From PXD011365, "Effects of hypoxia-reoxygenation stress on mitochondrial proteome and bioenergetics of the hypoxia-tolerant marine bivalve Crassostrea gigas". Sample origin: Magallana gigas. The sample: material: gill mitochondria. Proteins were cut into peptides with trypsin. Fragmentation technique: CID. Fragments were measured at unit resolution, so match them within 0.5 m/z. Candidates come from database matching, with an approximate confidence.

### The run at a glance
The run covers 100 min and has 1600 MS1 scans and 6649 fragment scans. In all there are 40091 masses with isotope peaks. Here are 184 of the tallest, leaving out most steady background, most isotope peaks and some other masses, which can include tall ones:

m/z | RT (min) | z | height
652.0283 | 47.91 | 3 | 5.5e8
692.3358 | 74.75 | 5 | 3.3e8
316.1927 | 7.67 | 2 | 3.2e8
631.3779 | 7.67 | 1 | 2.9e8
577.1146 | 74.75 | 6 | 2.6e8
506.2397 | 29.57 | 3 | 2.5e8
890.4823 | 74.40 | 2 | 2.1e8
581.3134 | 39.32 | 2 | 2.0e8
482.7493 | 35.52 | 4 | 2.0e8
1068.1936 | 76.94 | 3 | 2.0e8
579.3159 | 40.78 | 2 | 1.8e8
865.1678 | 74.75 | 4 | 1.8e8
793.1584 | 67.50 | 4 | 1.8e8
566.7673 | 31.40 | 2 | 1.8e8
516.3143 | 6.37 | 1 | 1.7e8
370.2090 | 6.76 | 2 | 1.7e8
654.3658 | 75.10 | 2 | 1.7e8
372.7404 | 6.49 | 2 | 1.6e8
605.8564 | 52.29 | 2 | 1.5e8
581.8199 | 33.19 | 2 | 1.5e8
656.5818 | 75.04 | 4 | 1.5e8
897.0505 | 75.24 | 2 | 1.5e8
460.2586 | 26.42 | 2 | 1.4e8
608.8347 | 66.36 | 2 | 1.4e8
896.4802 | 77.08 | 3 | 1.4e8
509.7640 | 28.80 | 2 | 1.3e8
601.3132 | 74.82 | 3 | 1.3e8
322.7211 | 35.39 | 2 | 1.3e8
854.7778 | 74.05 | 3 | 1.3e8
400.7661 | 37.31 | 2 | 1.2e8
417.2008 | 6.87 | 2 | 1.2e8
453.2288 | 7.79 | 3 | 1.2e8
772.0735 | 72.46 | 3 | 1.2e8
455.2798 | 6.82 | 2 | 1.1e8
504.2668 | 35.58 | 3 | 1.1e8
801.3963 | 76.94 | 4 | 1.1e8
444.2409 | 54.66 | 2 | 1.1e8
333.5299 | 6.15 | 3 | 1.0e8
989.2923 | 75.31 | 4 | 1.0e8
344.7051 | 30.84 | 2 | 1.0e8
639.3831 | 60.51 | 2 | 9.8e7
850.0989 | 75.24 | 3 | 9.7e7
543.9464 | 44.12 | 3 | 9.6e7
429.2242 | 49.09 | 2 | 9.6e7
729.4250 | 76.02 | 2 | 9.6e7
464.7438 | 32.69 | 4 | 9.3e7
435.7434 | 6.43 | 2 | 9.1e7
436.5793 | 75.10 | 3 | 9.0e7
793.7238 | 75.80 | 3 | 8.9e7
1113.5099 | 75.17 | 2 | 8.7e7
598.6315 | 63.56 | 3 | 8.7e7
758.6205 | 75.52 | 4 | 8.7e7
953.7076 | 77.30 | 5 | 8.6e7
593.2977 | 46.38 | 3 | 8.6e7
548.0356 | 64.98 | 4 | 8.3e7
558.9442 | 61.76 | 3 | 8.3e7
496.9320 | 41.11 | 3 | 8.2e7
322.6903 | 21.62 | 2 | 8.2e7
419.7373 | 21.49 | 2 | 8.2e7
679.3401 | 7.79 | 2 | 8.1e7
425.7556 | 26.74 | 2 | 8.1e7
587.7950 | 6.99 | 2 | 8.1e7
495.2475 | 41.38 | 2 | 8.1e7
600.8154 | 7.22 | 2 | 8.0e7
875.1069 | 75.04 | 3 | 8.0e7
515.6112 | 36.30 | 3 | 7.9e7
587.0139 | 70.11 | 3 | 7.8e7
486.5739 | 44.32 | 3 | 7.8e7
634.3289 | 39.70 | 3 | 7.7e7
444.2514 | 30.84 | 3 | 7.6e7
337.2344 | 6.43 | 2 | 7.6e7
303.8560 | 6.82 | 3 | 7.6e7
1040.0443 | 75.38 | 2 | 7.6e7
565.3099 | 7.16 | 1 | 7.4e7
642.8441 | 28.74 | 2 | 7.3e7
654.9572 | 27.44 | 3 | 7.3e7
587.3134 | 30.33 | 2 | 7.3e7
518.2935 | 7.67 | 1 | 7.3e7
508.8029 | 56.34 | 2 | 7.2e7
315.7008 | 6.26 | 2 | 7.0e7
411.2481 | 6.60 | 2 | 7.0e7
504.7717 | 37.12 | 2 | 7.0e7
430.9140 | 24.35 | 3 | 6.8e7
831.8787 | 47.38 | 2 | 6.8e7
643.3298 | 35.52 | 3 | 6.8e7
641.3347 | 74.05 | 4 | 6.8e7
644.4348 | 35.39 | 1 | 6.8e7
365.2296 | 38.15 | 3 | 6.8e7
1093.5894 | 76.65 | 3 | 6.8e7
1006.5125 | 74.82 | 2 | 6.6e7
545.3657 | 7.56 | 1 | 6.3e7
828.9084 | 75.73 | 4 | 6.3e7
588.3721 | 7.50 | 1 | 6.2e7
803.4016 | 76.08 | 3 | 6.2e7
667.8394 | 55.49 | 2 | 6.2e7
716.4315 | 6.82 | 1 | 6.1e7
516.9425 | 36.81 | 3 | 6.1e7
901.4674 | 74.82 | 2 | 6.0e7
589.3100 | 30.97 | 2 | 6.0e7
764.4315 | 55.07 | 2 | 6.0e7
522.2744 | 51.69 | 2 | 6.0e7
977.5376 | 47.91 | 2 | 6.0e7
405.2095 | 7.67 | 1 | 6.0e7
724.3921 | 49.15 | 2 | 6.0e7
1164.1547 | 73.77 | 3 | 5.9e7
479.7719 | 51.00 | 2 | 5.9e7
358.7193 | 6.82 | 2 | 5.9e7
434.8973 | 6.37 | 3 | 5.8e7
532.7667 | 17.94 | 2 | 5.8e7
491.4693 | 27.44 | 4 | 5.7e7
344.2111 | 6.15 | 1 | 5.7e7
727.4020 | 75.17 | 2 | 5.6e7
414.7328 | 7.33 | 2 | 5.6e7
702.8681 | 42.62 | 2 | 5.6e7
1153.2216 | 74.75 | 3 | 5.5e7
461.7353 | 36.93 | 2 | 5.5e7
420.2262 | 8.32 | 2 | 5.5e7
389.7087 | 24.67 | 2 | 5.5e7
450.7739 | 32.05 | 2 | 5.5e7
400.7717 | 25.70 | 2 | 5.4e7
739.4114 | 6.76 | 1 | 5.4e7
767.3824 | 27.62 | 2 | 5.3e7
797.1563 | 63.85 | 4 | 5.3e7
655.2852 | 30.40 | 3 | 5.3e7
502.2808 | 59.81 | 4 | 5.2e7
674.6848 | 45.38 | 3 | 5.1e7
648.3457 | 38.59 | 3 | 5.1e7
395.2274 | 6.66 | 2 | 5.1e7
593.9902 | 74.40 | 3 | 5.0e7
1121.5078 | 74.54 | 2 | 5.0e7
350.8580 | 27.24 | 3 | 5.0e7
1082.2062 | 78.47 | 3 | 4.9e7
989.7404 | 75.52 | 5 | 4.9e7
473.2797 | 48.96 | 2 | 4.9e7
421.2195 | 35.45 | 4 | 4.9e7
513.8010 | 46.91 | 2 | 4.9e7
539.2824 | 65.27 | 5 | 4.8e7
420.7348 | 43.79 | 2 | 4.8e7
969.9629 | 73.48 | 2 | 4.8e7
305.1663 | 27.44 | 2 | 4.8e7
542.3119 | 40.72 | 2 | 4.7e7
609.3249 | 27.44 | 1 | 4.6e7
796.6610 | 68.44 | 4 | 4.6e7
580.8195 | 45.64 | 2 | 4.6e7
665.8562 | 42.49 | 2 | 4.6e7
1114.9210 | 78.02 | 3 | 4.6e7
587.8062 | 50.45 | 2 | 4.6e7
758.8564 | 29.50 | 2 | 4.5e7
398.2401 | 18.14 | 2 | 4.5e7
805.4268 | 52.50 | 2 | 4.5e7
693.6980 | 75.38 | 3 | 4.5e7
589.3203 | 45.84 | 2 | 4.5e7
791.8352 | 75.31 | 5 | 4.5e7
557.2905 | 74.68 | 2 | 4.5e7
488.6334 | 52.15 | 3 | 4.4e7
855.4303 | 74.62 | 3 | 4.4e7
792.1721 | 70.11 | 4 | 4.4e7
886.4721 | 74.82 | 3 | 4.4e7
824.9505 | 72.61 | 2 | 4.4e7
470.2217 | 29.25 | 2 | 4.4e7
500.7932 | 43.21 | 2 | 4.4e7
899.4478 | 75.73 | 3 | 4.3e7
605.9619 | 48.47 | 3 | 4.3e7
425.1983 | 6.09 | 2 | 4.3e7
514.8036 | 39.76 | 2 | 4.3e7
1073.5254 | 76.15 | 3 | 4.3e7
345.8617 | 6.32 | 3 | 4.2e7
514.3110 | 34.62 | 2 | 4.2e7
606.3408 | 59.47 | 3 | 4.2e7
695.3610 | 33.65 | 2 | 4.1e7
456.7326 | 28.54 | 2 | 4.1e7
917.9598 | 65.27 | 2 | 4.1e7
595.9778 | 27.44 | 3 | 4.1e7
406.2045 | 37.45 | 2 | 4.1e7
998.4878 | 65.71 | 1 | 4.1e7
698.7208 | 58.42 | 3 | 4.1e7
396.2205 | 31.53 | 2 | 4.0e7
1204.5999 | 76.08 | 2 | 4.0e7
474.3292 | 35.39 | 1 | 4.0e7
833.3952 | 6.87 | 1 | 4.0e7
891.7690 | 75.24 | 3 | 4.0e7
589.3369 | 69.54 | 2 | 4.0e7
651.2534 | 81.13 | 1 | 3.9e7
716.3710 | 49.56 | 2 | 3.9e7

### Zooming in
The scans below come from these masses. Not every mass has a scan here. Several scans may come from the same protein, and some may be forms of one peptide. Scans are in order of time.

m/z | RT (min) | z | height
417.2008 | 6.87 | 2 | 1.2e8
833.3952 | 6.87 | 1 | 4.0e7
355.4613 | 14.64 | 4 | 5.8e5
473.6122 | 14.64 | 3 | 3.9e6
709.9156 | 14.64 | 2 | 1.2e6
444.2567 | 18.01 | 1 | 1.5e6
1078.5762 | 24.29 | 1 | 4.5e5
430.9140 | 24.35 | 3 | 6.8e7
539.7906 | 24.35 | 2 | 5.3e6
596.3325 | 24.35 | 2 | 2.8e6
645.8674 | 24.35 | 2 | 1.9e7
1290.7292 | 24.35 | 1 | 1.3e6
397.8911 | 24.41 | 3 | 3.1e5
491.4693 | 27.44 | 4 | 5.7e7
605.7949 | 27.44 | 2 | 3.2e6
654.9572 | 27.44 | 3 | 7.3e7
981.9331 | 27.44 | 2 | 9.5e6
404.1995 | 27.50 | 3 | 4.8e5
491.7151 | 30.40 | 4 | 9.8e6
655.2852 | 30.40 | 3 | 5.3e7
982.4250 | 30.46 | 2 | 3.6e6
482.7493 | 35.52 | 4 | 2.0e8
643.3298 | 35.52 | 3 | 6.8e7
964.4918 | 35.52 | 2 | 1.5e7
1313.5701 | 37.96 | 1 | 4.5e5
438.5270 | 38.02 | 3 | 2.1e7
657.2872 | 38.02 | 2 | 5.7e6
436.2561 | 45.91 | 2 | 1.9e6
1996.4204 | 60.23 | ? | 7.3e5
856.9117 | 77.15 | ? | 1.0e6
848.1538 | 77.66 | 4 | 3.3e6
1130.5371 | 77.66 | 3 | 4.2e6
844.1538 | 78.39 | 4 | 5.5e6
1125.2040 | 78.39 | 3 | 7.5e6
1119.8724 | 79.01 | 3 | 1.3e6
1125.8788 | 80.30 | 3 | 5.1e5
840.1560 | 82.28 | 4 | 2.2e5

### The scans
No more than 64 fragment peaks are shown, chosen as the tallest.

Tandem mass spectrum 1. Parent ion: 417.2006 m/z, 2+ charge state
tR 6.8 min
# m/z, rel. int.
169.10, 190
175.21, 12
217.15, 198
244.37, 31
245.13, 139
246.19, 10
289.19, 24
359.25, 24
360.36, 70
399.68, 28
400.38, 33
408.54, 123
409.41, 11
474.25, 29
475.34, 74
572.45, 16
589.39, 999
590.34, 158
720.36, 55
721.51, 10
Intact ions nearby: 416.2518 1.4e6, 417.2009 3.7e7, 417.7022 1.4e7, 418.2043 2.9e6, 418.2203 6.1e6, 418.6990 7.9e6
Match: LMNDANR
Estimated probability: 99%
Source protein: Uncharacterized protein (A0A8W8M9W7, Magallana gigas)
Assignments: y1 at 175.21, a2 at 217.15, b2 at 245.13, y2 at 289.19, b3 at 359.25, y3 at 360.36, p-H2O++ at 408.54, b4 at 474.25, y4 at 475.34, y5 at 589.39, y5 M+1 at 590.34, y6 at 720.36, y6 M+1 at 721.51

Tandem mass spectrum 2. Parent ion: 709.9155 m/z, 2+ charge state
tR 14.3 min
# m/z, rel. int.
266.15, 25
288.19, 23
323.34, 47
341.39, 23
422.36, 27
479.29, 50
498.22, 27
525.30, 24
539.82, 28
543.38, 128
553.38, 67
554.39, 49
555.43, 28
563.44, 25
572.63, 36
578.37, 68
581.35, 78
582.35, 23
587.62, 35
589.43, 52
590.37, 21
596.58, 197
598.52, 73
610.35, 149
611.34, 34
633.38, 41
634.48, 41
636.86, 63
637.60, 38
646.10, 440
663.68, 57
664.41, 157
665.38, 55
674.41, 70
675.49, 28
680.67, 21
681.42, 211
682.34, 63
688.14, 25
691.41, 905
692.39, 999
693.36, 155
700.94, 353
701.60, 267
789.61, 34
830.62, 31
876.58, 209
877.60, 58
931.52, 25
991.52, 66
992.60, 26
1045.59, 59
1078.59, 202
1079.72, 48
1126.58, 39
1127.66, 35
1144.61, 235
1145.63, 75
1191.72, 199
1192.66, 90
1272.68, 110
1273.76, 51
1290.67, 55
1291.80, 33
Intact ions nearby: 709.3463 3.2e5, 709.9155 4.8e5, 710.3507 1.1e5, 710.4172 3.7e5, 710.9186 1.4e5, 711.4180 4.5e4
Match: KVLSDSSLTNVKK
Estimated probability: 99%
Source protein: Uncharacterized protein (A0A8W8M9W7, Magallana gigas)
Assignments: b3-H2O at 323.34, b3 at 341.39, b5-H2O at 525.30, y10++ at 539.82, b5 at 543.38, y5 at 589.43, y5 M+1 at 590.37, y11++ at 596.58, y12++ at 646.10, p-H2O++ at 700.94, y7 at 789.61, b8 at 830.62, y8 at 876.58, y8 M+1 at 877.60, b9 at 931.52, y9 at 991.52, y9 M+1 at 992.60, b10 at 1045.59, y10 at 1078.59, y10 M+1 at 1079.72, b11-H2O at 1126.58, b11 at 1144.61, b11 M+1 at 1145.63, y11 at 1191.72, y11 M+1 at 1192.66, b12 at 1272.68, y12 at 1290.67, y12 M+1 at 1291.80

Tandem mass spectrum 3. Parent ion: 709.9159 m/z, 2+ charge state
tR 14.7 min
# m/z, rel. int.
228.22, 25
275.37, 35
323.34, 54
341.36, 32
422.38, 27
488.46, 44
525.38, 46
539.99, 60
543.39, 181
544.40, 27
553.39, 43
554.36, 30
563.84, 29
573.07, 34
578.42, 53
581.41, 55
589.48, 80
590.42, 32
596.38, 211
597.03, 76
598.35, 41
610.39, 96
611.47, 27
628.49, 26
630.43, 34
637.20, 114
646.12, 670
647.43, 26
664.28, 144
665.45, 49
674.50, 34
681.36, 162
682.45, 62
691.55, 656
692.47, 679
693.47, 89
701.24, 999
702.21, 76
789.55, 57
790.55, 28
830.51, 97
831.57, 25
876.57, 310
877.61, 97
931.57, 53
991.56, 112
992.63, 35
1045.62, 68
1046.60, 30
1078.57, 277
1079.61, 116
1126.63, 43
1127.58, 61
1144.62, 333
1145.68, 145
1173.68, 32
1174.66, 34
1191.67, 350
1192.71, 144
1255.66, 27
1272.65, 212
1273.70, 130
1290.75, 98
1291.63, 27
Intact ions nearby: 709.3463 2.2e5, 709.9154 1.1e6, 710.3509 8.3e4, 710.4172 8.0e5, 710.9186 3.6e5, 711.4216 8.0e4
The same precursor as scan 2 and at about the same time. The peaks in common include scan 2's y8, y9, y10, y10++, y11, y11++, y12 and y12++.
Match: KVLSDSSLTNVKK
Estimated probability: 99%
Source protein: Uncharacterized protein (A0A8W8M9W7, Magallana gigas)
Assignments: b2 at 228.22, y2 at 275.37, b3-H2O at 323.34, b3 at 341.36, y4 at 488.46, b5-H2O at 525.38, y10++ at 539.99, b5 at 543.39, b5 M+1 at 544.40, y5 at 589.48, y5 M+1 at 590.42, y11++ at 596.38, b6 at 630.43, y12++ at 646.12, p-H2O++ at 701.24, y7 at 789.55, y7 M+1 at 790.55, b8 at 830.51, b8 M+1 at 831.57, y8 at 876.57, y8 M+1 at 877.61, b9 at 931.57, y9 at 991.56, y9 M+1 at 992.63, b10 at 1045.62, b10 M+1 at 1046.60, y10 at 1078.57, y10 M+1 at 1079.61, b11-H2O at 1126.63, b11-NH3 at 1127.58, b11 at 1144.62, b11 M+1 at 1145.68, y11-H2O at 1173.68, y11-NH3 at 1174.66, y11 at 1191.67, y11 M+1 at 1192.71, b12-NH3 at 1255.66, b12 at 1272.65, y12 at 1290.75, y12 M+1 at 1291.63

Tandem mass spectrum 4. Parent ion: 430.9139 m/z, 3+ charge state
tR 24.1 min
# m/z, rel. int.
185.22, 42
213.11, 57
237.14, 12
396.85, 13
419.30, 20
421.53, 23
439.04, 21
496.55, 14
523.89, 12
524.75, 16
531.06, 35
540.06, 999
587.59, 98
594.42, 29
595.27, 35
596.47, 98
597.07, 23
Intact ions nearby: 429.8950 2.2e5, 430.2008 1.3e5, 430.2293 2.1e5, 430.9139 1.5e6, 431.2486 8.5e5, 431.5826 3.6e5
Against scan 2, this peptide measures about 128.10 Da lighter. The peaks in common include that scan's y10++ and y11++. Shifted by that mass: scan 2's b3 to 213.11 (b2 here).
Match: VLSDSSLTNVKK
Estimated probability: 90%
Source protein: Uncharacterized protein (A0A8W8M9W7, Magallana gigas)
Assignments: a2 at 185.22, b2 at 213.11, y8++ at 439.04, y10++ at 540.06, y11-H2O++ at 587.59, y11++ at 596.47

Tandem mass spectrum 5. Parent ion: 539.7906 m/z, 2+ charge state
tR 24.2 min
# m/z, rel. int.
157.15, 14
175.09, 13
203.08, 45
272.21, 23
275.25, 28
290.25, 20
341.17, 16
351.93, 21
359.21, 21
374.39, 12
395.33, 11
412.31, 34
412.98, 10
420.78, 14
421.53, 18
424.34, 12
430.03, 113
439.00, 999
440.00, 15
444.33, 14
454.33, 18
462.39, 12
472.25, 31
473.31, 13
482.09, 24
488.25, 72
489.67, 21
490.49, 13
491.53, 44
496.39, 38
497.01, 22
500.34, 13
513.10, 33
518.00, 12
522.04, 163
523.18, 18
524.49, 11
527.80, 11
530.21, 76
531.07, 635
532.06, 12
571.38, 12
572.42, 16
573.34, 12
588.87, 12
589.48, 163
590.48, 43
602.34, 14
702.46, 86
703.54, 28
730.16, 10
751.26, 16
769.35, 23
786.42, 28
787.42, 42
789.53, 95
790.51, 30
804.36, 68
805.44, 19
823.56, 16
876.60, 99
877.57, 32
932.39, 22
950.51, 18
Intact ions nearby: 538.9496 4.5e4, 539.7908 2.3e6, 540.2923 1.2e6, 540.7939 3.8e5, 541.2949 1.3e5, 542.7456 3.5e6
Compared with scan 2, the neutral mass is about 340.25 Da lighter. Shared peaks include that scan's y5, y7 and y8. Shifted by that mass: that scan's b5 to 203.08 (b2 here), b11 to 804.36 (b8 here), b12 to 932.39 (b9 here).
Match: SDSSLTNVKK
Estimated probability: 99%
Source protein: Uncharacterized protein (A0A8W8M9W7, Magallana gigas)
Assignments: b2 at 203.08, b3-H2O at 272.21, y2 at 275.25, y6++ at 351.93, b4-H2O at 359.21, y8-H2O++ at 430.03, y8++ at 439.00, b5-H2O at 472.25, b5-H2O M+1 at 473.31, y4 at 488.25, y9++ at 496.39, p-H2O++ at 531.07, y5 at 589.48, y5 M+1 at 590.48, y6 at 702.46, y6 M+1 at 703.54, b8-H2O at 786.42, b8-NH3 at 787.42, y7 at 789.53, y7 M+1 at 790.51, b8 at 804.36, b8 M+1 at 805.44, y8 at 876.60, y8 M+1 at 877.57, b9 at 932.39

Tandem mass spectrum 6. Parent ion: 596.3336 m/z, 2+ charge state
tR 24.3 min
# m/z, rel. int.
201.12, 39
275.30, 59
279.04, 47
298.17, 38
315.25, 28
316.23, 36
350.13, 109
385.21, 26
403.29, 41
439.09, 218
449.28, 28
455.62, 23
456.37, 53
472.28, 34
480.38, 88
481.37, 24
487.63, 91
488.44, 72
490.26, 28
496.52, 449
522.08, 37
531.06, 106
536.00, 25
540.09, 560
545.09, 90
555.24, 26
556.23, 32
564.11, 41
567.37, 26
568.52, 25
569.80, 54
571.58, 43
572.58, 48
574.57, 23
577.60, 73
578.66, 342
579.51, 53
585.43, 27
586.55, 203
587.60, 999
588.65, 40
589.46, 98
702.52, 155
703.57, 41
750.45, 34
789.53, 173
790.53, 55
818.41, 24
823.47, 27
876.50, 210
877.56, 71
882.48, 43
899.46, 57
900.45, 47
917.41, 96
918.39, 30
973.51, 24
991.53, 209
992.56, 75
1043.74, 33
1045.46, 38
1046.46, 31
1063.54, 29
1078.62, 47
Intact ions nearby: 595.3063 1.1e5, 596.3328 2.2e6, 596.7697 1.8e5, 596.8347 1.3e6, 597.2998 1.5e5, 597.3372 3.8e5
Compared with scan 5, this peptide measures about 113.09 Da heavier. The two peak together, so the shorter may have broken off the longer in the ion source. The peaks in common include scan 5's y2, y5, y6, y7, y8, y8++ and y9++. Shifted by that mass: that scan's b2 to 316.23 (b3 here), b8 to 917.41 (b9 here), b9 to 1045.46 (b10 here).
Match: LSDSSLTNVKK
Estimated probability: 99%
Source protein: Uncharacterized protein (A0A8W8M9W7, Magallana gigas)
Assignments: b2 at 201.12, y2 at 275.30, b3-H2O at 298.17, b3 at 316.23, b4-H2O at 385.21, b4 at 403.29, y8++ at 439.09, b5-H2O at 472.28, b5 at 490.26, y9++ at 496.52, y10-H2O++ at 531.06, y10++ at 540.09, b6-H2O at 585.43, p-H2O++ at 587.60, y5 at 589.46, y6 at 702.52, y6 M+1 at 703.57, y7 at 789.53, b8 at 818.41, y8 at 876.50, y8 M+1 at 877.56, b9-H2O at 899.46, b9 at 917.41, b9 M+1 at 918.39, y9-H2O at 973.51, y9 at 991.53, y9 M+1 at 992.56, b10 at 1045.46, b10 M+1 at 1046.46, y10 at 1078.62

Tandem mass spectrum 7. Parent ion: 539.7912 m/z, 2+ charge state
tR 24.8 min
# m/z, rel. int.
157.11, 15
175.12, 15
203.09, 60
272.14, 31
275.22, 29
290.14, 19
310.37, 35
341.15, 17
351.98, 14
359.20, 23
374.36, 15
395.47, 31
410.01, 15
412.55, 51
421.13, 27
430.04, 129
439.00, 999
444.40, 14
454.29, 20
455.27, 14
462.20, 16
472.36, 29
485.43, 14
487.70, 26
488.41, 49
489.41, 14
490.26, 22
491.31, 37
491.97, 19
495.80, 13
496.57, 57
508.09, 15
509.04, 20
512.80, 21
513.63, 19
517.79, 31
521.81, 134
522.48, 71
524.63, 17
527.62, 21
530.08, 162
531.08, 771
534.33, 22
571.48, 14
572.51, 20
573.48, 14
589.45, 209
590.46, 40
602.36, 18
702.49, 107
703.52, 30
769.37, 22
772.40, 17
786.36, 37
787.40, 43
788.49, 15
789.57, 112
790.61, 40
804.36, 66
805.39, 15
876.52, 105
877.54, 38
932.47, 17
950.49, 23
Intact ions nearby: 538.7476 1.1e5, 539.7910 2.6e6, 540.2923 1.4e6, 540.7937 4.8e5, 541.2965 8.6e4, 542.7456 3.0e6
The same precursor as scan 5. The peaks in common include scan 5's b8, y2, y4, y5, y6, y7, y8 and y8++.
Match: SDSSLTNVKK
Estimated probability: 99%
Source protein: Uncharacterized protein (A0A8W8M9W7, Magallana gigas)
Assignments: b2 at 203.09, b3-H2O at 272.14, y2 at 275.22, b4-H2O at 359.20, y7++ at 395.47, y8-H2O++ at 430.04, y8++ at 439.00, b5-H2O at 472.36, y4 at 488.41, y4 M+1 at 489.41, b5 at 490.26, p-H2O++ at 531.08, y5 at 589.45, y5 M+1 at 590.46, y6 at 702.49, y6 M+1 at 703.52, b8-H2O at 786.36, b8-NH3 at 787.40, b8-NH3 M+1 at 788.49, y7 at 789.57, y7 M+1 at 790.61, b8 at 804.36, b8 M+1 at 805.39, y8 at 876.52, y8 M+1 at 877.54

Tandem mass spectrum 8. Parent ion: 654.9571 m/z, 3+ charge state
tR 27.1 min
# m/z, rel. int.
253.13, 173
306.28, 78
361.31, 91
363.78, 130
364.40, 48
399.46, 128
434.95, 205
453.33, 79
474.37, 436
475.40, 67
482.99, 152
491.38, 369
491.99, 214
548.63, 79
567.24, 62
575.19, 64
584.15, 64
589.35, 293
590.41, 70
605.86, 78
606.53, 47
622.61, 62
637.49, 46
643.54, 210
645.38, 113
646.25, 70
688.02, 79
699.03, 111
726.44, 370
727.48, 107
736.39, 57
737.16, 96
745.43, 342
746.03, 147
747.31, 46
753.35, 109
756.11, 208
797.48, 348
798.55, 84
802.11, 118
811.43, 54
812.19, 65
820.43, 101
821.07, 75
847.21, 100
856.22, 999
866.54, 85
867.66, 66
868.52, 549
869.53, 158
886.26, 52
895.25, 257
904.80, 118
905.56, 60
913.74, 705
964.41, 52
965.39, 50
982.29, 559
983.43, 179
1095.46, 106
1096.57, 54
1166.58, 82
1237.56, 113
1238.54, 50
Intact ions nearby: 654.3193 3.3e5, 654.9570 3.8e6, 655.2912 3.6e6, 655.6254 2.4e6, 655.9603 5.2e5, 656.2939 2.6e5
Match: HDAENGENDIAAHDIGER
Estimated probability: 99%
Source protein: Uncharacterized protein (A0A8W8M9W7, Magallana gigas)
Assignments: b2 at 253.13, b3-H2O at 306.28, y3 at 361.31, y6++ at 363.78, y7++ at 399.46, y8++ at 434.95, b4 at 453.33, y4 at 474.37, y4 M+1 at 475.40, b9-H2O++ or y9-NH3++ at 482.99, y9++ at 491.38, b9++ at 491.99, b5 at 567.24, y5 at 589.35, y5 M+1 at 590.41, y11++ at 605.86, b13++ at 688.02, y13++ at 699.03, y6 at 726.44, y6 M+1 at 727.48, b14++ at 745.43, b7 at 753.35, y14++ at 756.11, y7 at 797.48, y7 M+1 at 798.55, b15++ at 802.11, y15-H2O++ at 811.43, y15++ at 820.43, y16++ at 856.22, y8 at 868.52, y8 M+1 at 869.53, b17++ at 895.25, y17++ at 913.74, b9-H2O at 964.41, b9 at 982.29, b9 M+1 at 983.43, b10 at 1095.46, b11 at 1166.58, b12 at 1237.56, b12 M+1 at 1238.54

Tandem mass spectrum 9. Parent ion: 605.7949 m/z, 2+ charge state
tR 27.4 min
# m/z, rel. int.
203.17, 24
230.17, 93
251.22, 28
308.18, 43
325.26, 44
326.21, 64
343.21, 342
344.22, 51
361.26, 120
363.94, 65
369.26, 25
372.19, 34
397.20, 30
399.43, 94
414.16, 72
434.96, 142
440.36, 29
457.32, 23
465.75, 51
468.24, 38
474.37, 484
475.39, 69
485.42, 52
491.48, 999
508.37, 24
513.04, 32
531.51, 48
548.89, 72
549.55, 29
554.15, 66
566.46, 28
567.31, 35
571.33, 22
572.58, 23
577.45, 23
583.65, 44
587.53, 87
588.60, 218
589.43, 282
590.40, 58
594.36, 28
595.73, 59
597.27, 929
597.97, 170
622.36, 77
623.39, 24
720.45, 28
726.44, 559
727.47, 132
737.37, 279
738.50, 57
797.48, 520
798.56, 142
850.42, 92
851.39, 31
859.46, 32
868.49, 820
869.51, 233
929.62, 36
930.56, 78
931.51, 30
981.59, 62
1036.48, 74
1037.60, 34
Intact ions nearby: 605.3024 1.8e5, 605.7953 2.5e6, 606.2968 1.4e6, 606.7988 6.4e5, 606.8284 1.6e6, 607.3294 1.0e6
Relative to scan 8, the neutral mass is about 752.27 Da lighter. The two peak together, so the shorter may have broken off the longer in the ion source. Shared peaks include that scan's y4, y5, y6, y7, y7++, y8, y8++ and y9++. Moved by the same mass: scan 8's b9 to 230.17 (b2 here), b10 to 343.21 (b3 here), b11 to 414.16 (b4 here), b12 to 485.42 (b5 here).
Match: NDIAAHDIGER
Estimated probability: 99%
Source protein: Uncharacterized protein (A0A8W8M9W7, Magallana gigas)
Assignments: b2 at 230.17, b3-H2O at 325.26, b3-NH3 at 326.21, b3 at 343.21, y3 at 361.26, b4-NH3 at 397.20, y7++ at 399.43, b4 at 414.16, y8++ at 434.96, b5-NH3 at 468.24, y4 at 474.37, y4 M+1 at 475.39, b5 at 485.42, y9++ at 491.48, y10++ at 548.89, y5-H2O at 571.33, y5 at 589.43, y5 M+1 at 590.40, a6 at 594.36, p-H2O++ at 597.27, b6 at 622.36, b6 M+1 at 623.39, b7-NH3 at 720.45, y6 at 726.44, y6 M+1 at 727.47, b7 at 737.37, b7 M+1 at 738.50, y7 at 797.48, y7 M+1 at 798.56, b8 at 850.42, y8 at 868.49, y8 M+1 at 869.51, y9 at 981.59, b10 at 1036.48, b10 M+1 at 1037.60

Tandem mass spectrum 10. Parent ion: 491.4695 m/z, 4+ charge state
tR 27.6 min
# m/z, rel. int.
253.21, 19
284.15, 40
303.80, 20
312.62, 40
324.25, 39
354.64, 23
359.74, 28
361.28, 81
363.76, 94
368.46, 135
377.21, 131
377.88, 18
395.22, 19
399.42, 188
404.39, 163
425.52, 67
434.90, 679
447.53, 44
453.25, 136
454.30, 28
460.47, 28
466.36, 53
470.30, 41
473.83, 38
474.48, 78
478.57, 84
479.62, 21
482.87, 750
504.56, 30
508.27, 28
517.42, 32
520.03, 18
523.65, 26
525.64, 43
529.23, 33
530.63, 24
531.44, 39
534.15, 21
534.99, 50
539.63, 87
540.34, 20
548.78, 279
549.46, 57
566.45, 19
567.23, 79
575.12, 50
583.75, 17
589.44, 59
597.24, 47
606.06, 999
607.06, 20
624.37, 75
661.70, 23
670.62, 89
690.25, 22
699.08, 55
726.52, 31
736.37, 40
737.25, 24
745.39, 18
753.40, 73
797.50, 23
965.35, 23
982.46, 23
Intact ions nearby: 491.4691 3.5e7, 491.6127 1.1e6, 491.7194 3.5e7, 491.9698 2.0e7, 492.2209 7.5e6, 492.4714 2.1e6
Same neutral mass as scan 8, in a different charge state. Recurring here: that scan's y4, y5, y6, y6++, y7, y7++, y11++ and y13++.
Match: HDAENGENDIAAHDIGER
Estimated probability: 99%
Source protein: Uncharacterized protein (A0A8W8M9W7, Magallana gigas)
Assignments: b2 at 253.21, b3 at 324.25, y3 at 361.28, y6++ at 363.76, b7-H2O++ at 368.46, b7++ at 377.21, y7++ at 399.42, y11+++ at 404.39, b4 at 453.25, b4 M+1 at 454.30, y4 at 474.48, b5 at 567.23, y5 at 589.44, y11++ at 606.06, b6 at 624.37, y12++ at 670.62, y13++ at 699.08, y6 at 726.52, b7 at 753.40, y7 at 797.50, b9 at 982.46

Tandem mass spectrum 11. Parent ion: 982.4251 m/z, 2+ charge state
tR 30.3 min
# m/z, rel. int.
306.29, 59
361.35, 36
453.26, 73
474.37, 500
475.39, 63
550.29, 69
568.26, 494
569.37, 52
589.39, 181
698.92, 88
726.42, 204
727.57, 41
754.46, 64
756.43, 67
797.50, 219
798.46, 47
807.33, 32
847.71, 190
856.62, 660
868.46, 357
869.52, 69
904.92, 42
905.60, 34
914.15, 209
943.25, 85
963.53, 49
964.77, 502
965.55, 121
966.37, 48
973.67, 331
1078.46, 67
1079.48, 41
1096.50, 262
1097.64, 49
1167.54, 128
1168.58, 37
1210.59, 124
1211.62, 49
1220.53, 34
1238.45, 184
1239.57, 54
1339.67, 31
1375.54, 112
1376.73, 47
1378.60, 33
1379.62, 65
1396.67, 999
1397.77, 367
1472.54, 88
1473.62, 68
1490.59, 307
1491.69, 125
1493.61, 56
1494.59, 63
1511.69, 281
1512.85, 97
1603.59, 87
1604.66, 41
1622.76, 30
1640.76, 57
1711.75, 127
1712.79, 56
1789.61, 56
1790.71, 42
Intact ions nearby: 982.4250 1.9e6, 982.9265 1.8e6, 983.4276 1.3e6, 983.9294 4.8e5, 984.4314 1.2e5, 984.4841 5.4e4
Compared with scan 8, the neutral mass is about 0.99 Da heavier. Recurring here: scan 8's y5, y6, y7, y8, y13++, y14++, y16++ and y17++.
Match: HDAEN[Deamidated]GENDIAAHDIGER
Estimated probability: 99%
Source protein: Uncharacterized protein (A0A8W8M9W7, Magallana gigas)
Assignments: b3-H2O at 306.29, y3 at 361.35, b4 at 453.26, y4 at 474.37, y4 M+1 at 475.39, b5-H2O at 550.29, b5 at 568.26, b5 M+1 at 569.37, y5 at 589.39, y13++ at 698.92, y6 at 726.42, y6 M+1 at 727.57, b7 at 754.46, y14++ at 756.43, y7 at 797.50, y7 M+1 at 798.46, y16++ at 856.62, y8 at 868.46, y8 M+1 at 869.52, y17-H2O++ at 904.92, y17++ at 914.15, y9-H2O at 963.53, p-H2O++ at 973.67, y10 or b10 at 1096.50, b11 at 1167.54, b11 M+1 at 1168.58, y11 at 1210.59, y11 M+1 at 1211.62, b12-H2O at 1220.53, b12 at 1238.45, b12 M+1 at 1239.57, y12 at 1339.67, b13 at 1375.54, b13 M+1 at 1376.73, y13-H2O at 1378.60, y13-NH3 at 1379.62, y13 at 1396.67, y13 M+1 at 1397.77, b14-H2O at 1472.54, b14 at 1490.59, b14 M+1 at 1491.69, y14-H2O at 1493.61, y14-NH3 at 1494.59, y14 at 1511.69, y14 M+1 at 1512.85, b15 at 1603.59, b15 M+1 at 1604.66, y15-H2O at 1622.76, y15 at 1640.76, y16 at 1711.75, y16 M+1 at 1712.79, b17 at 1789.61, b17 M+1 at 1790.71

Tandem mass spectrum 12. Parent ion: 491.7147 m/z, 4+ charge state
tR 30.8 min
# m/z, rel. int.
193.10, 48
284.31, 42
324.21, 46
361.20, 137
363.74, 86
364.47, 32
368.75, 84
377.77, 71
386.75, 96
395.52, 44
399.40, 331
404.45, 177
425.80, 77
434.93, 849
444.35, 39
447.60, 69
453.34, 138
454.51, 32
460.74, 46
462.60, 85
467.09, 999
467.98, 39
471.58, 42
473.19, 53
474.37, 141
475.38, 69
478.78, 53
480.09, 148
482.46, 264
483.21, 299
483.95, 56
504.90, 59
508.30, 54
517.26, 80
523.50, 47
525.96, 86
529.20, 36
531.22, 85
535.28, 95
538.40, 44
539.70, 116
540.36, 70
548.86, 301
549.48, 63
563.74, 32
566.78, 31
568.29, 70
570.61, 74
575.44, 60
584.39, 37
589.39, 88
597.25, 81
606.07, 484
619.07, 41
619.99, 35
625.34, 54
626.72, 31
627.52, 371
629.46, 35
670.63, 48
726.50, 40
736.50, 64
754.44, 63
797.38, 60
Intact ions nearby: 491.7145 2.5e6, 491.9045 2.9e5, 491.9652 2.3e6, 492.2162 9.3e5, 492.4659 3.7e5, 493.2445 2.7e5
The same neutral mass as scan 11, at another charge. The peaks in common include scan 11's b4, b5, b7, y3, y4, y5, y6 and y7.
Match: HDAEN[Deamidated]GENDIAAHDIGER
Estimated probability: 95%
Source protein: Uncharacterized protein (A0A8W8M9W7, Magallana gigas)
Assignments: b3 at 324.21, y3 at 361.20, y6++ at 363.74, y7++ at 399.40, y11+++ at 404.45, b8++ or y8++ at 434.93, b4 at 453.34, b4 M+1 at 454.51, y4 at 474.37, y9-H2O++ at 482.46, b10-H2O++ or y10-H2O++ at 539.70, y10++ or b10++ at 548.86, b5 at 568.29, y5 at 589.39, y11++ at 606.07, b6 at 625.34, y6 at 726.50, b7 at 754.44, y7 at 797.38

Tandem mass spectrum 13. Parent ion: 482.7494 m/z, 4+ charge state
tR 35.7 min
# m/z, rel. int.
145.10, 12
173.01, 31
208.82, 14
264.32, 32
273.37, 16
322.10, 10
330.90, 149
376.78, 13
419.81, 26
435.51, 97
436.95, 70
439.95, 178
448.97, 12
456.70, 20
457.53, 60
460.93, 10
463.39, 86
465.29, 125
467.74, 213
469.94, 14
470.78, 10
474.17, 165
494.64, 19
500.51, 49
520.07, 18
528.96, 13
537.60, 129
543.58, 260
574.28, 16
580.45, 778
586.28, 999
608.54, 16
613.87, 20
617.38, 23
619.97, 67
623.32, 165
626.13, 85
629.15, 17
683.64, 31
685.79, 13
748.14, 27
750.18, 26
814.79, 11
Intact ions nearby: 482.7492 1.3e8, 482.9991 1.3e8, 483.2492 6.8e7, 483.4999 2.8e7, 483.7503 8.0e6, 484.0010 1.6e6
Match: ATQEEIERVPDDELKR
Estimated probability: 99%
Source protein: Uncharacterized protein (A0A8W8M9W7, Magallana gigas)
Assignments: b2 at 173.01, y5++ at 330.90, y10+++ at 419.81, y7++ at 436.95, y11+++ at 457.53, y12+++ at 500.51, y13+++ at 543.58, y14-H2O+++ or y14-NH3+++ at 580.45, y14+++ at 586.28, y12++ at 750.18

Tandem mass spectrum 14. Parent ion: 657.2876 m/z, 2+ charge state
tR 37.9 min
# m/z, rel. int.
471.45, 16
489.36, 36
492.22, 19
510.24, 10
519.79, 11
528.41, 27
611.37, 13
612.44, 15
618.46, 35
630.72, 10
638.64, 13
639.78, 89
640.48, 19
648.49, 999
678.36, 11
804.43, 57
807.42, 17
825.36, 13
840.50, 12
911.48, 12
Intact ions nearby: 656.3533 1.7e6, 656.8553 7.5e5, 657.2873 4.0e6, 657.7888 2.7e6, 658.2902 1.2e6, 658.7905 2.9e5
Match: EENHWEGAWR
Estimated probability: 99%
Source protein: Uncharacterized protein (A0A8W8M9W7, Magallana gigas)
Assignments: y4 at 489.36, y8++ at 528.41, y5 at 618.46, p-H2O++ at 648.49, y6 at 804.43

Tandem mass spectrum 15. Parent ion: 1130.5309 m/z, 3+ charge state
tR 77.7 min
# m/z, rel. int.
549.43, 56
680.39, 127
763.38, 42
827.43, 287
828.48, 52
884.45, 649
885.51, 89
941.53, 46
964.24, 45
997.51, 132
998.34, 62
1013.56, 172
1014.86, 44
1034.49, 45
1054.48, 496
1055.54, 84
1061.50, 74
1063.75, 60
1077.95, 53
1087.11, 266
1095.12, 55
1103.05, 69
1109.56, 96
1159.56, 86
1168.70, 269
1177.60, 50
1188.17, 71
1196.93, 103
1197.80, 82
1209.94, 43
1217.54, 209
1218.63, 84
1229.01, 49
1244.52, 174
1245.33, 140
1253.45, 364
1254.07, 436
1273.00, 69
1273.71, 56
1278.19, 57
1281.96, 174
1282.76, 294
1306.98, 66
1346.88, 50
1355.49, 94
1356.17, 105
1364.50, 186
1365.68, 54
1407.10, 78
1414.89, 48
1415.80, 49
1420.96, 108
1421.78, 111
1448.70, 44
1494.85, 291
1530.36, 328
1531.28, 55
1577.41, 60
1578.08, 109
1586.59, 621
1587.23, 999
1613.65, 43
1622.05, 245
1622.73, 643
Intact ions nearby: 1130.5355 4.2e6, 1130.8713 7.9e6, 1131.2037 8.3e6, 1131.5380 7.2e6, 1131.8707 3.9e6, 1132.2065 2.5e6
Match: MDM[Oxidation]AISALFDGDLSKAEDVFYGLGFMM[Oxidation]ALAK
Estimated probability: 40%
Other possibilities: M[Oxidation]DMAISALFDGDLSKAEDVFYGLGFMM[Oxidation]ALAK - 35%; MDM[Oxidation]AISALFDGDLSKAEDVFYGLGFM[Oxidation]MALAK - 10%; M[Oxidation]DMAISALFDGDLSKAEDVFYGLGFM[Oxidation]MALAK - 10%
Source protein: Uncharacterized protein (A0A8W8M9W7, Magallana gigas)
Assignments (best match): y5 at 549.43, y6 at 680.39, y7 at 827.43, y7 M+1 at 828.48, y8 at 884.45, y8 M+1 at 885.51, b18++ at 964.24, y9 or y18++ at 997.51, b19++ at 1013.56, y10 at 1054.48, y10 M+1 at 1055.54, b20-H2O++ at 1077.95, b20++ or y30+++ at 1087.11, b21-H2O++ at 1159.56, b21++ at 1168.70, b22-H2O++ at 1188.17, b22++ at 1196.93, y11 at 1217.54, y11 M+1 at 1218.63, b23-H2O++ at 1244.52, b23++ at 1254.07, b24++ at 1281.96, b25++ at 1355.49, y12 at 1364.50, y12 M+1 at 1365.68, b26++ at 1420.96, b27++ at 1494.85, b28++ at 1530.36, b29++ at 1586.59, b30++ at 1622.73

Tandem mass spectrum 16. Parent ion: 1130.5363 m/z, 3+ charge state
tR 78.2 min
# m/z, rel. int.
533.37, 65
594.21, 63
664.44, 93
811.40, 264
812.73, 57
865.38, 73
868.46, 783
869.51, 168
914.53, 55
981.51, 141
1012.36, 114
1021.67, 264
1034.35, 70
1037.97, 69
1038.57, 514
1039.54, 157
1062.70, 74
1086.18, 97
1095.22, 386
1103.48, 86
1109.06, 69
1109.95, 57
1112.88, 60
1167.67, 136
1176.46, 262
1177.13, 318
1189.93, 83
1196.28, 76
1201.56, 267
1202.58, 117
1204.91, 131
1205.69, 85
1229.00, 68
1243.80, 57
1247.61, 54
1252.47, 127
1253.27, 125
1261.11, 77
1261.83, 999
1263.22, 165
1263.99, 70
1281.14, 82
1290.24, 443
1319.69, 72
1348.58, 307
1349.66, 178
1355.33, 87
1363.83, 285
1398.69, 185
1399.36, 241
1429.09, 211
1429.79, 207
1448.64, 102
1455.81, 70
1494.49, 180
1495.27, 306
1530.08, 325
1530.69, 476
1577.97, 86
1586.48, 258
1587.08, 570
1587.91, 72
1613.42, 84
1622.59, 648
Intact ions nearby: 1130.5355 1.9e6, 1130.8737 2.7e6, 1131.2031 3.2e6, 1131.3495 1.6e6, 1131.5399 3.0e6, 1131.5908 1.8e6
Match: M[Oxidation]DM[Oxidation]AISALFDGDLSKAEDVFYGLGFMMALAK
Estimated probability: 99%
Source protein: Uncharacterized protein (A0A8W8M9W7, Magallana gigas)
Assignments: y5 at 533.37, b5 at 594.21, y6 at 664.44, y7 at 811.40, b8 at 865.38, y8 at 868.46, y8 M+1 at 869.51, b17++ at 914.53, y9 at 981.51, b9 at 1012.36, b19++ at 1021.67, y10 at 1038.57, y10 M+1 at 1039.54, b20-H2O++ at 1086.18, b20++ at 1095.22, y20++ at 1103.48, b21-H2O++ at 1167.67, b21++ at 1176.46, y22++ at 1189.93, y11 at 1201.56, y11 M+1 at 1202.58, b22++ at 1204.91, b23-H2O++ at 1252.47, b23++ at 1261.83, y23++ at 1263.22, b24-H2O++ at 1281.14, b24++ at 1290.24, y24++ at 1319.69, y12 at 1348.58, y12 M+1 at 1349.66, y25++ at 1355.33, b25++ at 1363.83, y26++ at 1398.69, b26++ at 1429.09, b27++ at 1494.49, b28++ at 1530.08, b29++ at 1587.08, b30-H2O++ or y30-NH3++ at 1613.42, b30++ at 1622.59

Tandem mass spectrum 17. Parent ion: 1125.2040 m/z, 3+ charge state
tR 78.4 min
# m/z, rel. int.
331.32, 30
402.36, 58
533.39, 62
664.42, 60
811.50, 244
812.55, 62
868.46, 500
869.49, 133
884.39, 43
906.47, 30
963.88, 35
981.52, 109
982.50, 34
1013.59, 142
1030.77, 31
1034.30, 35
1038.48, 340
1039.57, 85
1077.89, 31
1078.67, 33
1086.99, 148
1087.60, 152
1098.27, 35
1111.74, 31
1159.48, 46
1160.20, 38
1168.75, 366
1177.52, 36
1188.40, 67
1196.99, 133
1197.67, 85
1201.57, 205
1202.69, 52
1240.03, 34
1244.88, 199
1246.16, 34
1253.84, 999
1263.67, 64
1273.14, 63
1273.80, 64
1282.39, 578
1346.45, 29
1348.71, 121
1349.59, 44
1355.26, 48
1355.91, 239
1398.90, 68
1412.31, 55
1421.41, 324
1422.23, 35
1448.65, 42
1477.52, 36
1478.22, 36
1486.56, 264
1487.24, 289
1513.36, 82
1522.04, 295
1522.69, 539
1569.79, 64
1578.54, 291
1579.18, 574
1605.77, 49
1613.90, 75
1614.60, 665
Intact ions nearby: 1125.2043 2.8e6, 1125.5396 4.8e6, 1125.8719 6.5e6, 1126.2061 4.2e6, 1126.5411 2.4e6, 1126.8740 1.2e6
Against scan 16, this peptide measures about 16.00 Da lighter. Recurring here: that scan's y7, y8, y9, y10, y11, y12, y25++ and y26++. Shifted by that mass, divided by the ion's charge: scan 16's b17++ to 906.47, b19++ to 1013.59, b20++ to 1086.99, b21++ to 1168.75, b22++ to 1196.99.
Match: M[Oxidation]DMAISALFDGDLSKAEDVFYGLGFMMALAK
Estimated probability: 65%
Other possibilities: MDM[Oxidation]AISALFDGDLSKAEDVFYGLGFMMALAK - 35%
Source protein: Uncharacterized protein (A0A8W8M9W7, Magallana gigas)
Assignments (best match): y3 at 331.32, y4 at 402.36, y5 at 533.39, y6 at 664.42, y7 at 811.50, y7 M+1 at 812.55, y8 at 868.46, y8 M+1 at 869.49, b17++ at 906.47, b18++ at 963.88, y9 at 981.52, y9 M+1 at 982.50, b19++ at 1013.59, y10 at 1038.48, y10 M+1 at 1039.57, b20++ at 1086.99, b21++ at 1168.75, b22++ at 1196.99, y11 at 1201.57, y11 M+1 at 1202.69, b23-H2O++ at 1244.88, b23++ at 1253.84, b24-H2O++ at 1273.14, b24++ at 1282.39, y12 at 1348.71, y12 M+1 at 1349.59, y25++ at 1355.26, b25++ at 1355.91, y26++ at 1398.90, b26-H2O++ at 1412.31, b26++ at 1421.41, b27++ at 1486.56, b28-H2O++ at 1513.36, b28++ at 1522.04, b29-H2O++ at 1569.79, b29++ at 1579.18, y30++ at 1613.90, b30++ at 1614.60

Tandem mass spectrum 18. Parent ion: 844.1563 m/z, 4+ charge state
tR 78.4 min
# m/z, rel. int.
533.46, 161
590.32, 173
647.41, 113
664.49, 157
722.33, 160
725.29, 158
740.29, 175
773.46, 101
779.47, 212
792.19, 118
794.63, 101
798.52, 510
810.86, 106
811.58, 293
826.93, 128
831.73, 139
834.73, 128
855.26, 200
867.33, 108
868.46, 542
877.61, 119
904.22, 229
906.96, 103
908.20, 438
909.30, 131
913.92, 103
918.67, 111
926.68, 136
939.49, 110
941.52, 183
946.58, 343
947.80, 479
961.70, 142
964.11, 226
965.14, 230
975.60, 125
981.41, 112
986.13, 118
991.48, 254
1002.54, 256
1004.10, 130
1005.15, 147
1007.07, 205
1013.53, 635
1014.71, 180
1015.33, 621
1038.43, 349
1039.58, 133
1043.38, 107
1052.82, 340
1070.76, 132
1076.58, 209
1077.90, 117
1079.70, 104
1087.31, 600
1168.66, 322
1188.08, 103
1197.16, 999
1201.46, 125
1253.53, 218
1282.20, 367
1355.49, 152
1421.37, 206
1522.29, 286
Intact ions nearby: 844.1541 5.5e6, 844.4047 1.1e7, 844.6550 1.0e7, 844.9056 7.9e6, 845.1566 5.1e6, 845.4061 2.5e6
Compared with scan 16, the neutral mass is about 15.99 Da lighter. Recurring here: that scan's y5, y6, y7, y8, y9, y10 and y25++. Moved by the same mass, divided by the ion's charge: scan 16's b19++ to 1013.53, b20++ to 1087.31, b22++ to 1197.16, b23++ to 1253.53, b24++ to 1282.20.
Match: M[Oxidation]DMAISALFDGDLSKAEDVFYGLGFMMALAK
Estimated probability: 50%
Other possibilities: MDM[Oxidation]AISALFDGDLSKAEDVFYGLGFMMALAK - 40%
Source protein: Uncharacterized protein (A0A8W8M9W7, Magallana gigas)
Assignments (best match): y5 at 533.46, y6-NH3 or b6-H2O at 647.41, y6 at 664.49, y7 at 811.58, y8 at 868.46, b18++ at 964.11, y9 at 981.41, b19++ at 1013.53, y10 at 1038.43, y10 M+1 at 1039.58, b20++ at 1087.31, b11 or b21++ at 1168.66, b22++ at 1197.16, b23++ at 1253.53, b24++ at 1282.20, y25++ at 1355.49, b26++ at 1421.37, b28++ at 1522.29

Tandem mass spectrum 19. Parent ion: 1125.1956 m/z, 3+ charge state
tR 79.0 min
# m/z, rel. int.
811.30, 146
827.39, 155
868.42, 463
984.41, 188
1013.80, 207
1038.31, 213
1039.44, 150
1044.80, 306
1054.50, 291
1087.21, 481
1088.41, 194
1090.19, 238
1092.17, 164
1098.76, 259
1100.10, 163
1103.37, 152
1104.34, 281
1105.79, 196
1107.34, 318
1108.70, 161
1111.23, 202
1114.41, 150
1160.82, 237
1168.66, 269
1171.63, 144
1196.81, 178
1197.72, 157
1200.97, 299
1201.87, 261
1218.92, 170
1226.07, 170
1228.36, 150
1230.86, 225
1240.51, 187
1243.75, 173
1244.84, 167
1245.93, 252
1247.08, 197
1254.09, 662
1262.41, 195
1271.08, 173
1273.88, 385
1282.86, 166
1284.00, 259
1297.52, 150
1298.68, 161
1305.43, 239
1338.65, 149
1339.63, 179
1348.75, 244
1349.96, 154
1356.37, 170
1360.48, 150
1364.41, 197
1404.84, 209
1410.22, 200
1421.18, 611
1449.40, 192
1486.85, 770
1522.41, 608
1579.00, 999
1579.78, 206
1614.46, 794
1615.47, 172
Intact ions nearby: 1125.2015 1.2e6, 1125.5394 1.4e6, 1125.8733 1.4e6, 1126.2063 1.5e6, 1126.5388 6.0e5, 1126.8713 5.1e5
Compared with scan 16, the neutral mass is about 16.02 Da lighter. The peaks in common include scan 16's y8 and y12. Moved by the same mass, divided by the ion's charge: that scan's b19++ to 1013.80, b20++ to 1087.21, b26++ to 1421.18, b27++ to 1486.85, b28++ to 1522.41.
Match: M[Oxidation]DMAISALFDGDLSKAEDVFYGLGFMMALAK
Estimated probability: 55%
Other possibilities: MDM[Oxidation]AISALFDGDLSKAEDVFYGLGFMMALAK - 35%
Source protein: Uncharacterized protein (A0A8W8M9W7, Magallana gigas)
Assignments (best match): y8 at 868.42, b19++ at 1013.80, b20++ at 1087.21, b11 or b21++ at 1168.66, y12 at 1348.75, b26++ at 1421.18, b27++ at 1486.85, b28++ at 1522.41, b29++ at 1579.00

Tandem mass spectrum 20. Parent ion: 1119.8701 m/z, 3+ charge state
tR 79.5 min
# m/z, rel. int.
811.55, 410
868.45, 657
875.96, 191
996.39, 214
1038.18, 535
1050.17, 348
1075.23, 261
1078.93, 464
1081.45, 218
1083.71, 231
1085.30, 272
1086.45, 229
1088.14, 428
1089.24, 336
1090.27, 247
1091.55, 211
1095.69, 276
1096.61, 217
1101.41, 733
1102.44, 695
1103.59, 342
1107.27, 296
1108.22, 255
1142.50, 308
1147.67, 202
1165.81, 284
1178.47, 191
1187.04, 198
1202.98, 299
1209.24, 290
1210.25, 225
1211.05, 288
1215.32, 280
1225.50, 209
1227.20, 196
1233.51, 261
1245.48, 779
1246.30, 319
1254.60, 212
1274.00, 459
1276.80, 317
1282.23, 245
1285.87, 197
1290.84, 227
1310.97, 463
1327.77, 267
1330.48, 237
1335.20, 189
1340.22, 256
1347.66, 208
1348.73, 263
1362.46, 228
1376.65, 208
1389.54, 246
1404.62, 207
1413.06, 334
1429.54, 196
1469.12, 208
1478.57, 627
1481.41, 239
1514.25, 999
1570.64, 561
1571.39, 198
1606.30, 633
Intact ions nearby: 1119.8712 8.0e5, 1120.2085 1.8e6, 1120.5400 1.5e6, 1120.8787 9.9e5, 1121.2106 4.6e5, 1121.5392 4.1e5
Compared with scan 16, this peptide measures about 32.00 Da lighter. Recurring here: that scan's y7, y8 and y12. Moved by the same mass, divided by the ion's charge: that scan's b20++ to 1078.93, b23++ to 1245.48, b24++ to 1274.00, b25++ to 1347.66, b26++ to 1413.06.
Match: MDMAISALFDGDLSKAEDVFYGLGFMMALAK
Estimated probability: 90%
Source protein: Uncharacterized protein (A0A8W8M9W7, Magallana gigas)
Assignments: y7 at 811.55, y8 at 868.45, y29+++ at 1038.18, b20++ at 1078.93, b23++ at 1245.48, b24++ at 1274.00, b25++ at 1347.66, y12 at 1348.73, b26++ at 1413.06, b27++ at 1478.57, b28++ at 1514.25, b29++ at 1570.64, b30++ at 1606.30

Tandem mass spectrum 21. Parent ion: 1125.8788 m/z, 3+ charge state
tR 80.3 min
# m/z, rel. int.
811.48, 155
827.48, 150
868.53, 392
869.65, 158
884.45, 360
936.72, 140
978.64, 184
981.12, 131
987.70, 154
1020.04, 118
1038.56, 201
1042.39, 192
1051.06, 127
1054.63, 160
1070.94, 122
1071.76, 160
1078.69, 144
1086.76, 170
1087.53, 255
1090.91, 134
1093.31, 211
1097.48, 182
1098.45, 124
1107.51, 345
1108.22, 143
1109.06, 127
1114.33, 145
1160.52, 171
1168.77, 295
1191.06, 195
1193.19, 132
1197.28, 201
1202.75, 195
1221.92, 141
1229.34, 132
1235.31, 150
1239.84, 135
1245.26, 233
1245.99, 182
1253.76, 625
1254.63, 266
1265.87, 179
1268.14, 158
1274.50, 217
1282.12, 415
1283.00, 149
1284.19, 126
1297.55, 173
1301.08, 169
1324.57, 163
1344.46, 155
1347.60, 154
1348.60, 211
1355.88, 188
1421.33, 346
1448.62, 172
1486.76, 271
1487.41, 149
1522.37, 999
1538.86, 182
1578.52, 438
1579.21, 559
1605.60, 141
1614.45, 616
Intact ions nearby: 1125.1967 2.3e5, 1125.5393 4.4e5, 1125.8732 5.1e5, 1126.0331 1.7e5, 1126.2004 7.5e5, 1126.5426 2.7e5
Match: M[Oxidation]DMAISALFDGDLSKAEDVFYGLGFMMALAK picked at isotope +2
Estimated probability: 15%
Other possibilities: MDM[Oxidation]AISALFDGDLSKAEDVFYGLGFMMALAK picked at isotope +2 - 10%
Source protein: Uncharacterized protein (A0A8W8M9W7, Magallana gigas), if the peptide is right
Assignments (best match): y7 at 811.48, y8 at 868.53, y8 M+1 at 869.65, y10 at 1038.56, b22++ at 1197.28, b23++ at 1253.76, b24++ at 1282.12, y12 at 1348.60, b26++ at 1421.33, b27++ at 1486.76, b28++ at 1522.37, b29++ at 1579.21

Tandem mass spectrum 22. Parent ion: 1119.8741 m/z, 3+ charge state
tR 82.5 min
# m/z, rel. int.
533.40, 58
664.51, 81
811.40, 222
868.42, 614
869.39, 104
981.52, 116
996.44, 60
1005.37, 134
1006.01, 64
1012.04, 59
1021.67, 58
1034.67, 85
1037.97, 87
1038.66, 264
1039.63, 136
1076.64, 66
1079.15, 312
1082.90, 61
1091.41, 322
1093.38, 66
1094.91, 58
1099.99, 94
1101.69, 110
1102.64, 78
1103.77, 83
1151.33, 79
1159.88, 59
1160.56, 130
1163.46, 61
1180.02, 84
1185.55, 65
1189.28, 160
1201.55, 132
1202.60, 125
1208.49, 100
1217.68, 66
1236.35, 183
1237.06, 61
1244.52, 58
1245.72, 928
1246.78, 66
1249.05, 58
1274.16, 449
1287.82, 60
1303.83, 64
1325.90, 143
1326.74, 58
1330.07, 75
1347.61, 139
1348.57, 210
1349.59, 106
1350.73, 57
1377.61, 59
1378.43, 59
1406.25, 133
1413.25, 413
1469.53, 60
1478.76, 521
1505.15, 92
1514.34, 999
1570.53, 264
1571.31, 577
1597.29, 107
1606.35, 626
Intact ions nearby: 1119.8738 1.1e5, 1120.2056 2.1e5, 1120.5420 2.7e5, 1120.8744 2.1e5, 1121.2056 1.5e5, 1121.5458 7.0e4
The same precursor as scan 20, but 3 min later. Recurring here: scan 20's b26++, b27++, b28++, b29++, b30++, y7, y8 and y12.
Match: MDMAISALFDGDLSKAEDVFYGLGFMMALAK
Estimated probability: 90%
Source protein: Uncharacterized protein (A0A8W8M9W7, Magallana gigas)
Assignments: y5 at 533.40, y6 at 664.51, y7 at 811.40, y8 at 868.42, y8 M+1 at 869.39, y9 at 981.52, b19-H2O++ at 996.44, b19++ at 1005.37, y29+++ or y19-NH3++ at 1037.97, y10 at 1038.66, y10 M+1 at 1039.63, b20++ at 1079.15, y20++ at 1103.77, b21++ at 1160.56, b22-H2O++ at 1180.02, b22++ at 1189.28, y11 at 1201.55, y11 M+1 at 1202.60, b23++ at 1245.72, b24++ at 1274.16, b25++ at 1347.61, y12 at 1348.57, y12 M+1 at 1349.59, b26++ at 1413.25, b27++ at 1478.76, b28-H2O++ at 1505.15, b28++ at 1514.34, b29++ at 1570.53, b30-H2O++ at 1597.29, b30++ at 1606.35

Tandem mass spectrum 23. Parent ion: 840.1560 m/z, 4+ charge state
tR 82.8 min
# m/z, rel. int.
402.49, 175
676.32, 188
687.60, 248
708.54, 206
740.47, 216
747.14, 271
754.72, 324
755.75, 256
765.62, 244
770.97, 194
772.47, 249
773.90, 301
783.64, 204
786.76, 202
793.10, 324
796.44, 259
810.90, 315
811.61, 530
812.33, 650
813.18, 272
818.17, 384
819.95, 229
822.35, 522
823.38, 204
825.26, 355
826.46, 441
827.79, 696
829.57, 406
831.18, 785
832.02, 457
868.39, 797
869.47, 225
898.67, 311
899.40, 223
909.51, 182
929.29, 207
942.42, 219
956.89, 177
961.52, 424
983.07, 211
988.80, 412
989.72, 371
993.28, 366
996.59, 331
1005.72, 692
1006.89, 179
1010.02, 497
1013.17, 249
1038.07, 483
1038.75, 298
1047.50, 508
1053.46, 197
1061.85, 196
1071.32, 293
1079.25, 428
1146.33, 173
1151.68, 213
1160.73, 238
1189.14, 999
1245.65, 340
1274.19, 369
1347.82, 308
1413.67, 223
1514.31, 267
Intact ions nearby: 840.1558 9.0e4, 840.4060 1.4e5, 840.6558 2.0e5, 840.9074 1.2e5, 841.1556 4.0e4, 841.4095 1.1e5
The same neutral mass as scan 22, in a different charge state and at about the same time. The peaks in common include that scan's b22++, b23++, b24++, b25++, b28++, y7, y8 and y10.
Match: MDMAISALFDGDLSKAEDVFYGLGFMMALAK
Estimated probability: 90%
Source protein: Uncharacterized protein (A0A8W8M9W7, Magallana gigas)
Assignments: y7 at 811.61, y8 at 868.39, y8 M+1 at 869.47, b17++ at 898.67, b19-H2O++ at 996.59, b19++ at 1005.72, y29+++ at 1038.07, y10 at 1038.75, b20++ at 1079.25, b21-H2O++ at 1151.68, b21++ at 1160.73, b22++ at 1189.14, b23++ at 1245.65, b24++ at 1274.19, b25++ at 1347.82, b28++ at 1514.31

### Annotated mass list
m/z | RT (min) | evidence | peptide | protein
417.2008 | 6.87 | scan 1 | LMNDANR | Uncharacterized protein (A0A8W8M9W7)
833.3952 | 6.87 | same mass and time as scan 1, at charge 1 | LMNDANR | Uncharacterized protein (A0A8W8M9W7)
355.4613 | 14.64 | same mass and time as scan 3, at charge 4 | KVLSDSSLTNVKK | Uncharacterized protein (A0A8W8M9W7)
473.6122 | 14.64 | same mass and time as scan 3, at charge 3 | KVLSDSSLTNVKK | Uncharacterized protein (A0A8W8M9W7)
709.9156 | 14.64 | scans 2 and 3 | KVLSDSSLTNVKK | Uncharacterized protein (A0A8W8M9W7)
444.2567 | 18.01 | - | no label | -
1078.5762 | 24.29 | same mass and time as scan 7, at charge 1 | SDSSLTNVKK | Uncharacterized protein (A0A8W8M9W7)
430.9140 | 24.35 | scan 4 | VLSDSSLTNVKK | Uncharacterized protein (A0A8W8M9W7)
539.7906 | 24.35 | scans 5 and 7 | SDSSLTNVKK | Uncharacterized protein (A0A8W8M9W7)
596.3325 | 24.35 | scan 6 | LSDSSLTNVKK | Uncharacterized protein (A0A8W8M9W7)
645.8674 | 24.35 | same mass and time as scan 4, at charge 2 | VLSDSSLTNVKK | Uncharacterized protein (A0A8W8M9W7)
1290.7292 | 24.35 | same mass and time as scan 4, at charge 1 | VLSDSSLTNVKK | Uncharacterized protein (A0A8W8M9W7)
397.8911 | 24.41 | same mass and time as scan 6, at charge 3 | LSDSSLTNVKK | Uncharacterized protein (A0A8W8M9W7)
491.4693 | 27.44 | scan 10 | HDAENGENDIAAHDIGER | Uncharacterized protein (A0A8W8M9W7)
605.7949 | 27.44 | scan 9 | NDIAAHDIGER | Uncharacterized protein (A0A8W8M9W7)
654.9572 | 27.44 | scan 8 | HDAENGENDIAAHDIGER | Uncharacterized protein (A0A8W8M9W7)
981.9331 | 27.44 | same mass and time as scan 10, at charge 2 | HDAENGENDIAAHDIGER | Uncharacterized protein (A0A8W8M9W7)
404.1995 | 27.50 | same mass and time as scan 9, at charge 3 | NDIAAHDIGER | Uncharacterized protein (A0A8W8M9W7)
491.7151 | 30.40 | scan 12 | HDAEN[Deamidated]GENDIAAHDIGER | Uncharacterized protein (A0A8W8M9W7)
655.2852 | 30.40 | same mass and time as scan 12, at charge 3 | HDAEN[Deamidated]GENDIAAHDIGER | Uncharacterized protein (A0A8W8M9W7)
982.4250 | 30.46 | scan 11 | HDAEN[Deamidated]GENDIAAHDIGER | Uncharacterized protein (A0A8W8M9W7)
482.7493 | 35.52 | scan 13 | ATQEEIERVPDDELKR | Uncharacterized protein (A0A8W8M9W7)
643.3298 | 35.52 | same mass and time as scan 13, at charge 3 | ATQEEIERVPDDELKR | Uncharacterized protein (A0A8W8M9W7)
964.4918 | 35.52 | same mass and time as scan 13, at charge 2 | ATQEEIERVPDDELKR | Uncharacterized protein (A0A8W8M9W7)
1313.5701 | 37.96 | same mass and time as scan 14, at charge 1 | EENHWEGAWR | Uncharacterized protein (A0A8W8M9W7)
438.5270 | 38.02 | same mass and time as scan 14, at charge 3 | EENHWEGAWR | Uncharacterized protein (A0A8W8M9W7)
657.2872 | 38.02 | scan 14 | EENHWEGAWR | Uncharacterized protein (A0A8W8M9W7)
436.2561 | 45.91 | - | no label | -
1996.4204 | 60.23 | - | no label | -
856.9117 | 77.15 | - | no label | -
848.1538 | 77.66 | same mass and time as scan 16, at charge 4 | M[Oxidation]DM[Oxidation]AISALFDGDLSKAEDVFYGLGFMMALAK | Uncharacterized protein (A0A8W8M9W7)
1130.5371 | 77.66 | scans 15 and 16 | M[Oxidation]DM[Oxidation]AISALFDGDLSKAEDVFYGLGFMMALAK | Uncharacterized protein (A0A8W8M9W7)
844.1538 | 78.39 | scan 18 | M[Oxidation]DMAISALFDGDLSKAEDVFYGLGFMMALAK (site uncertain) | Uncharacterized protein (A0A8W8M9W7)
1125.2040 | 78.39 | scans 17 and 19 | M[Oxidation]DMAISALFDGDLSKAEDVFYGLGFMMALAK (site uncertain) | Uncharacterized protein (A0A8W8M9W7)
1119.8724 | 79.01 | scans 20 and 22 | MDMAISALFDGDLSKAEDVFYGLGFMMALAK | Uncharacterized protein (A0A8W8M9W7)
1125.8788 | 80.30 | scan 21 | M[Oxidation]DMAISALFDGDLSKAEDVFYGLGFMMALAK picked at isotope +2 (only a guess) | Uncharacterized protein (A0A8W8M9W7), if the peptide is right
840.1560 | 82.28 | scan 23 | MDMAISALFDGDLSKAEDVFYGLGFMMALAK | Uncharacterized protein (A0A8W8M9W7)

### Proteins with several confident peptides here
- Scans 1, 2, 3, 4, 5, 6, 7, 8, 9, 10, 11, 12, 13, 14, 15, 16, 17, 18, 19, 20, 22 and 23: 10 peptides of Uncharacterized protein (A0A8W8M9W7, Magallana gigas). These scans cover residues 55-110, 143-155 and 188-213 of its 388 residues. Scan 21 may belong here too.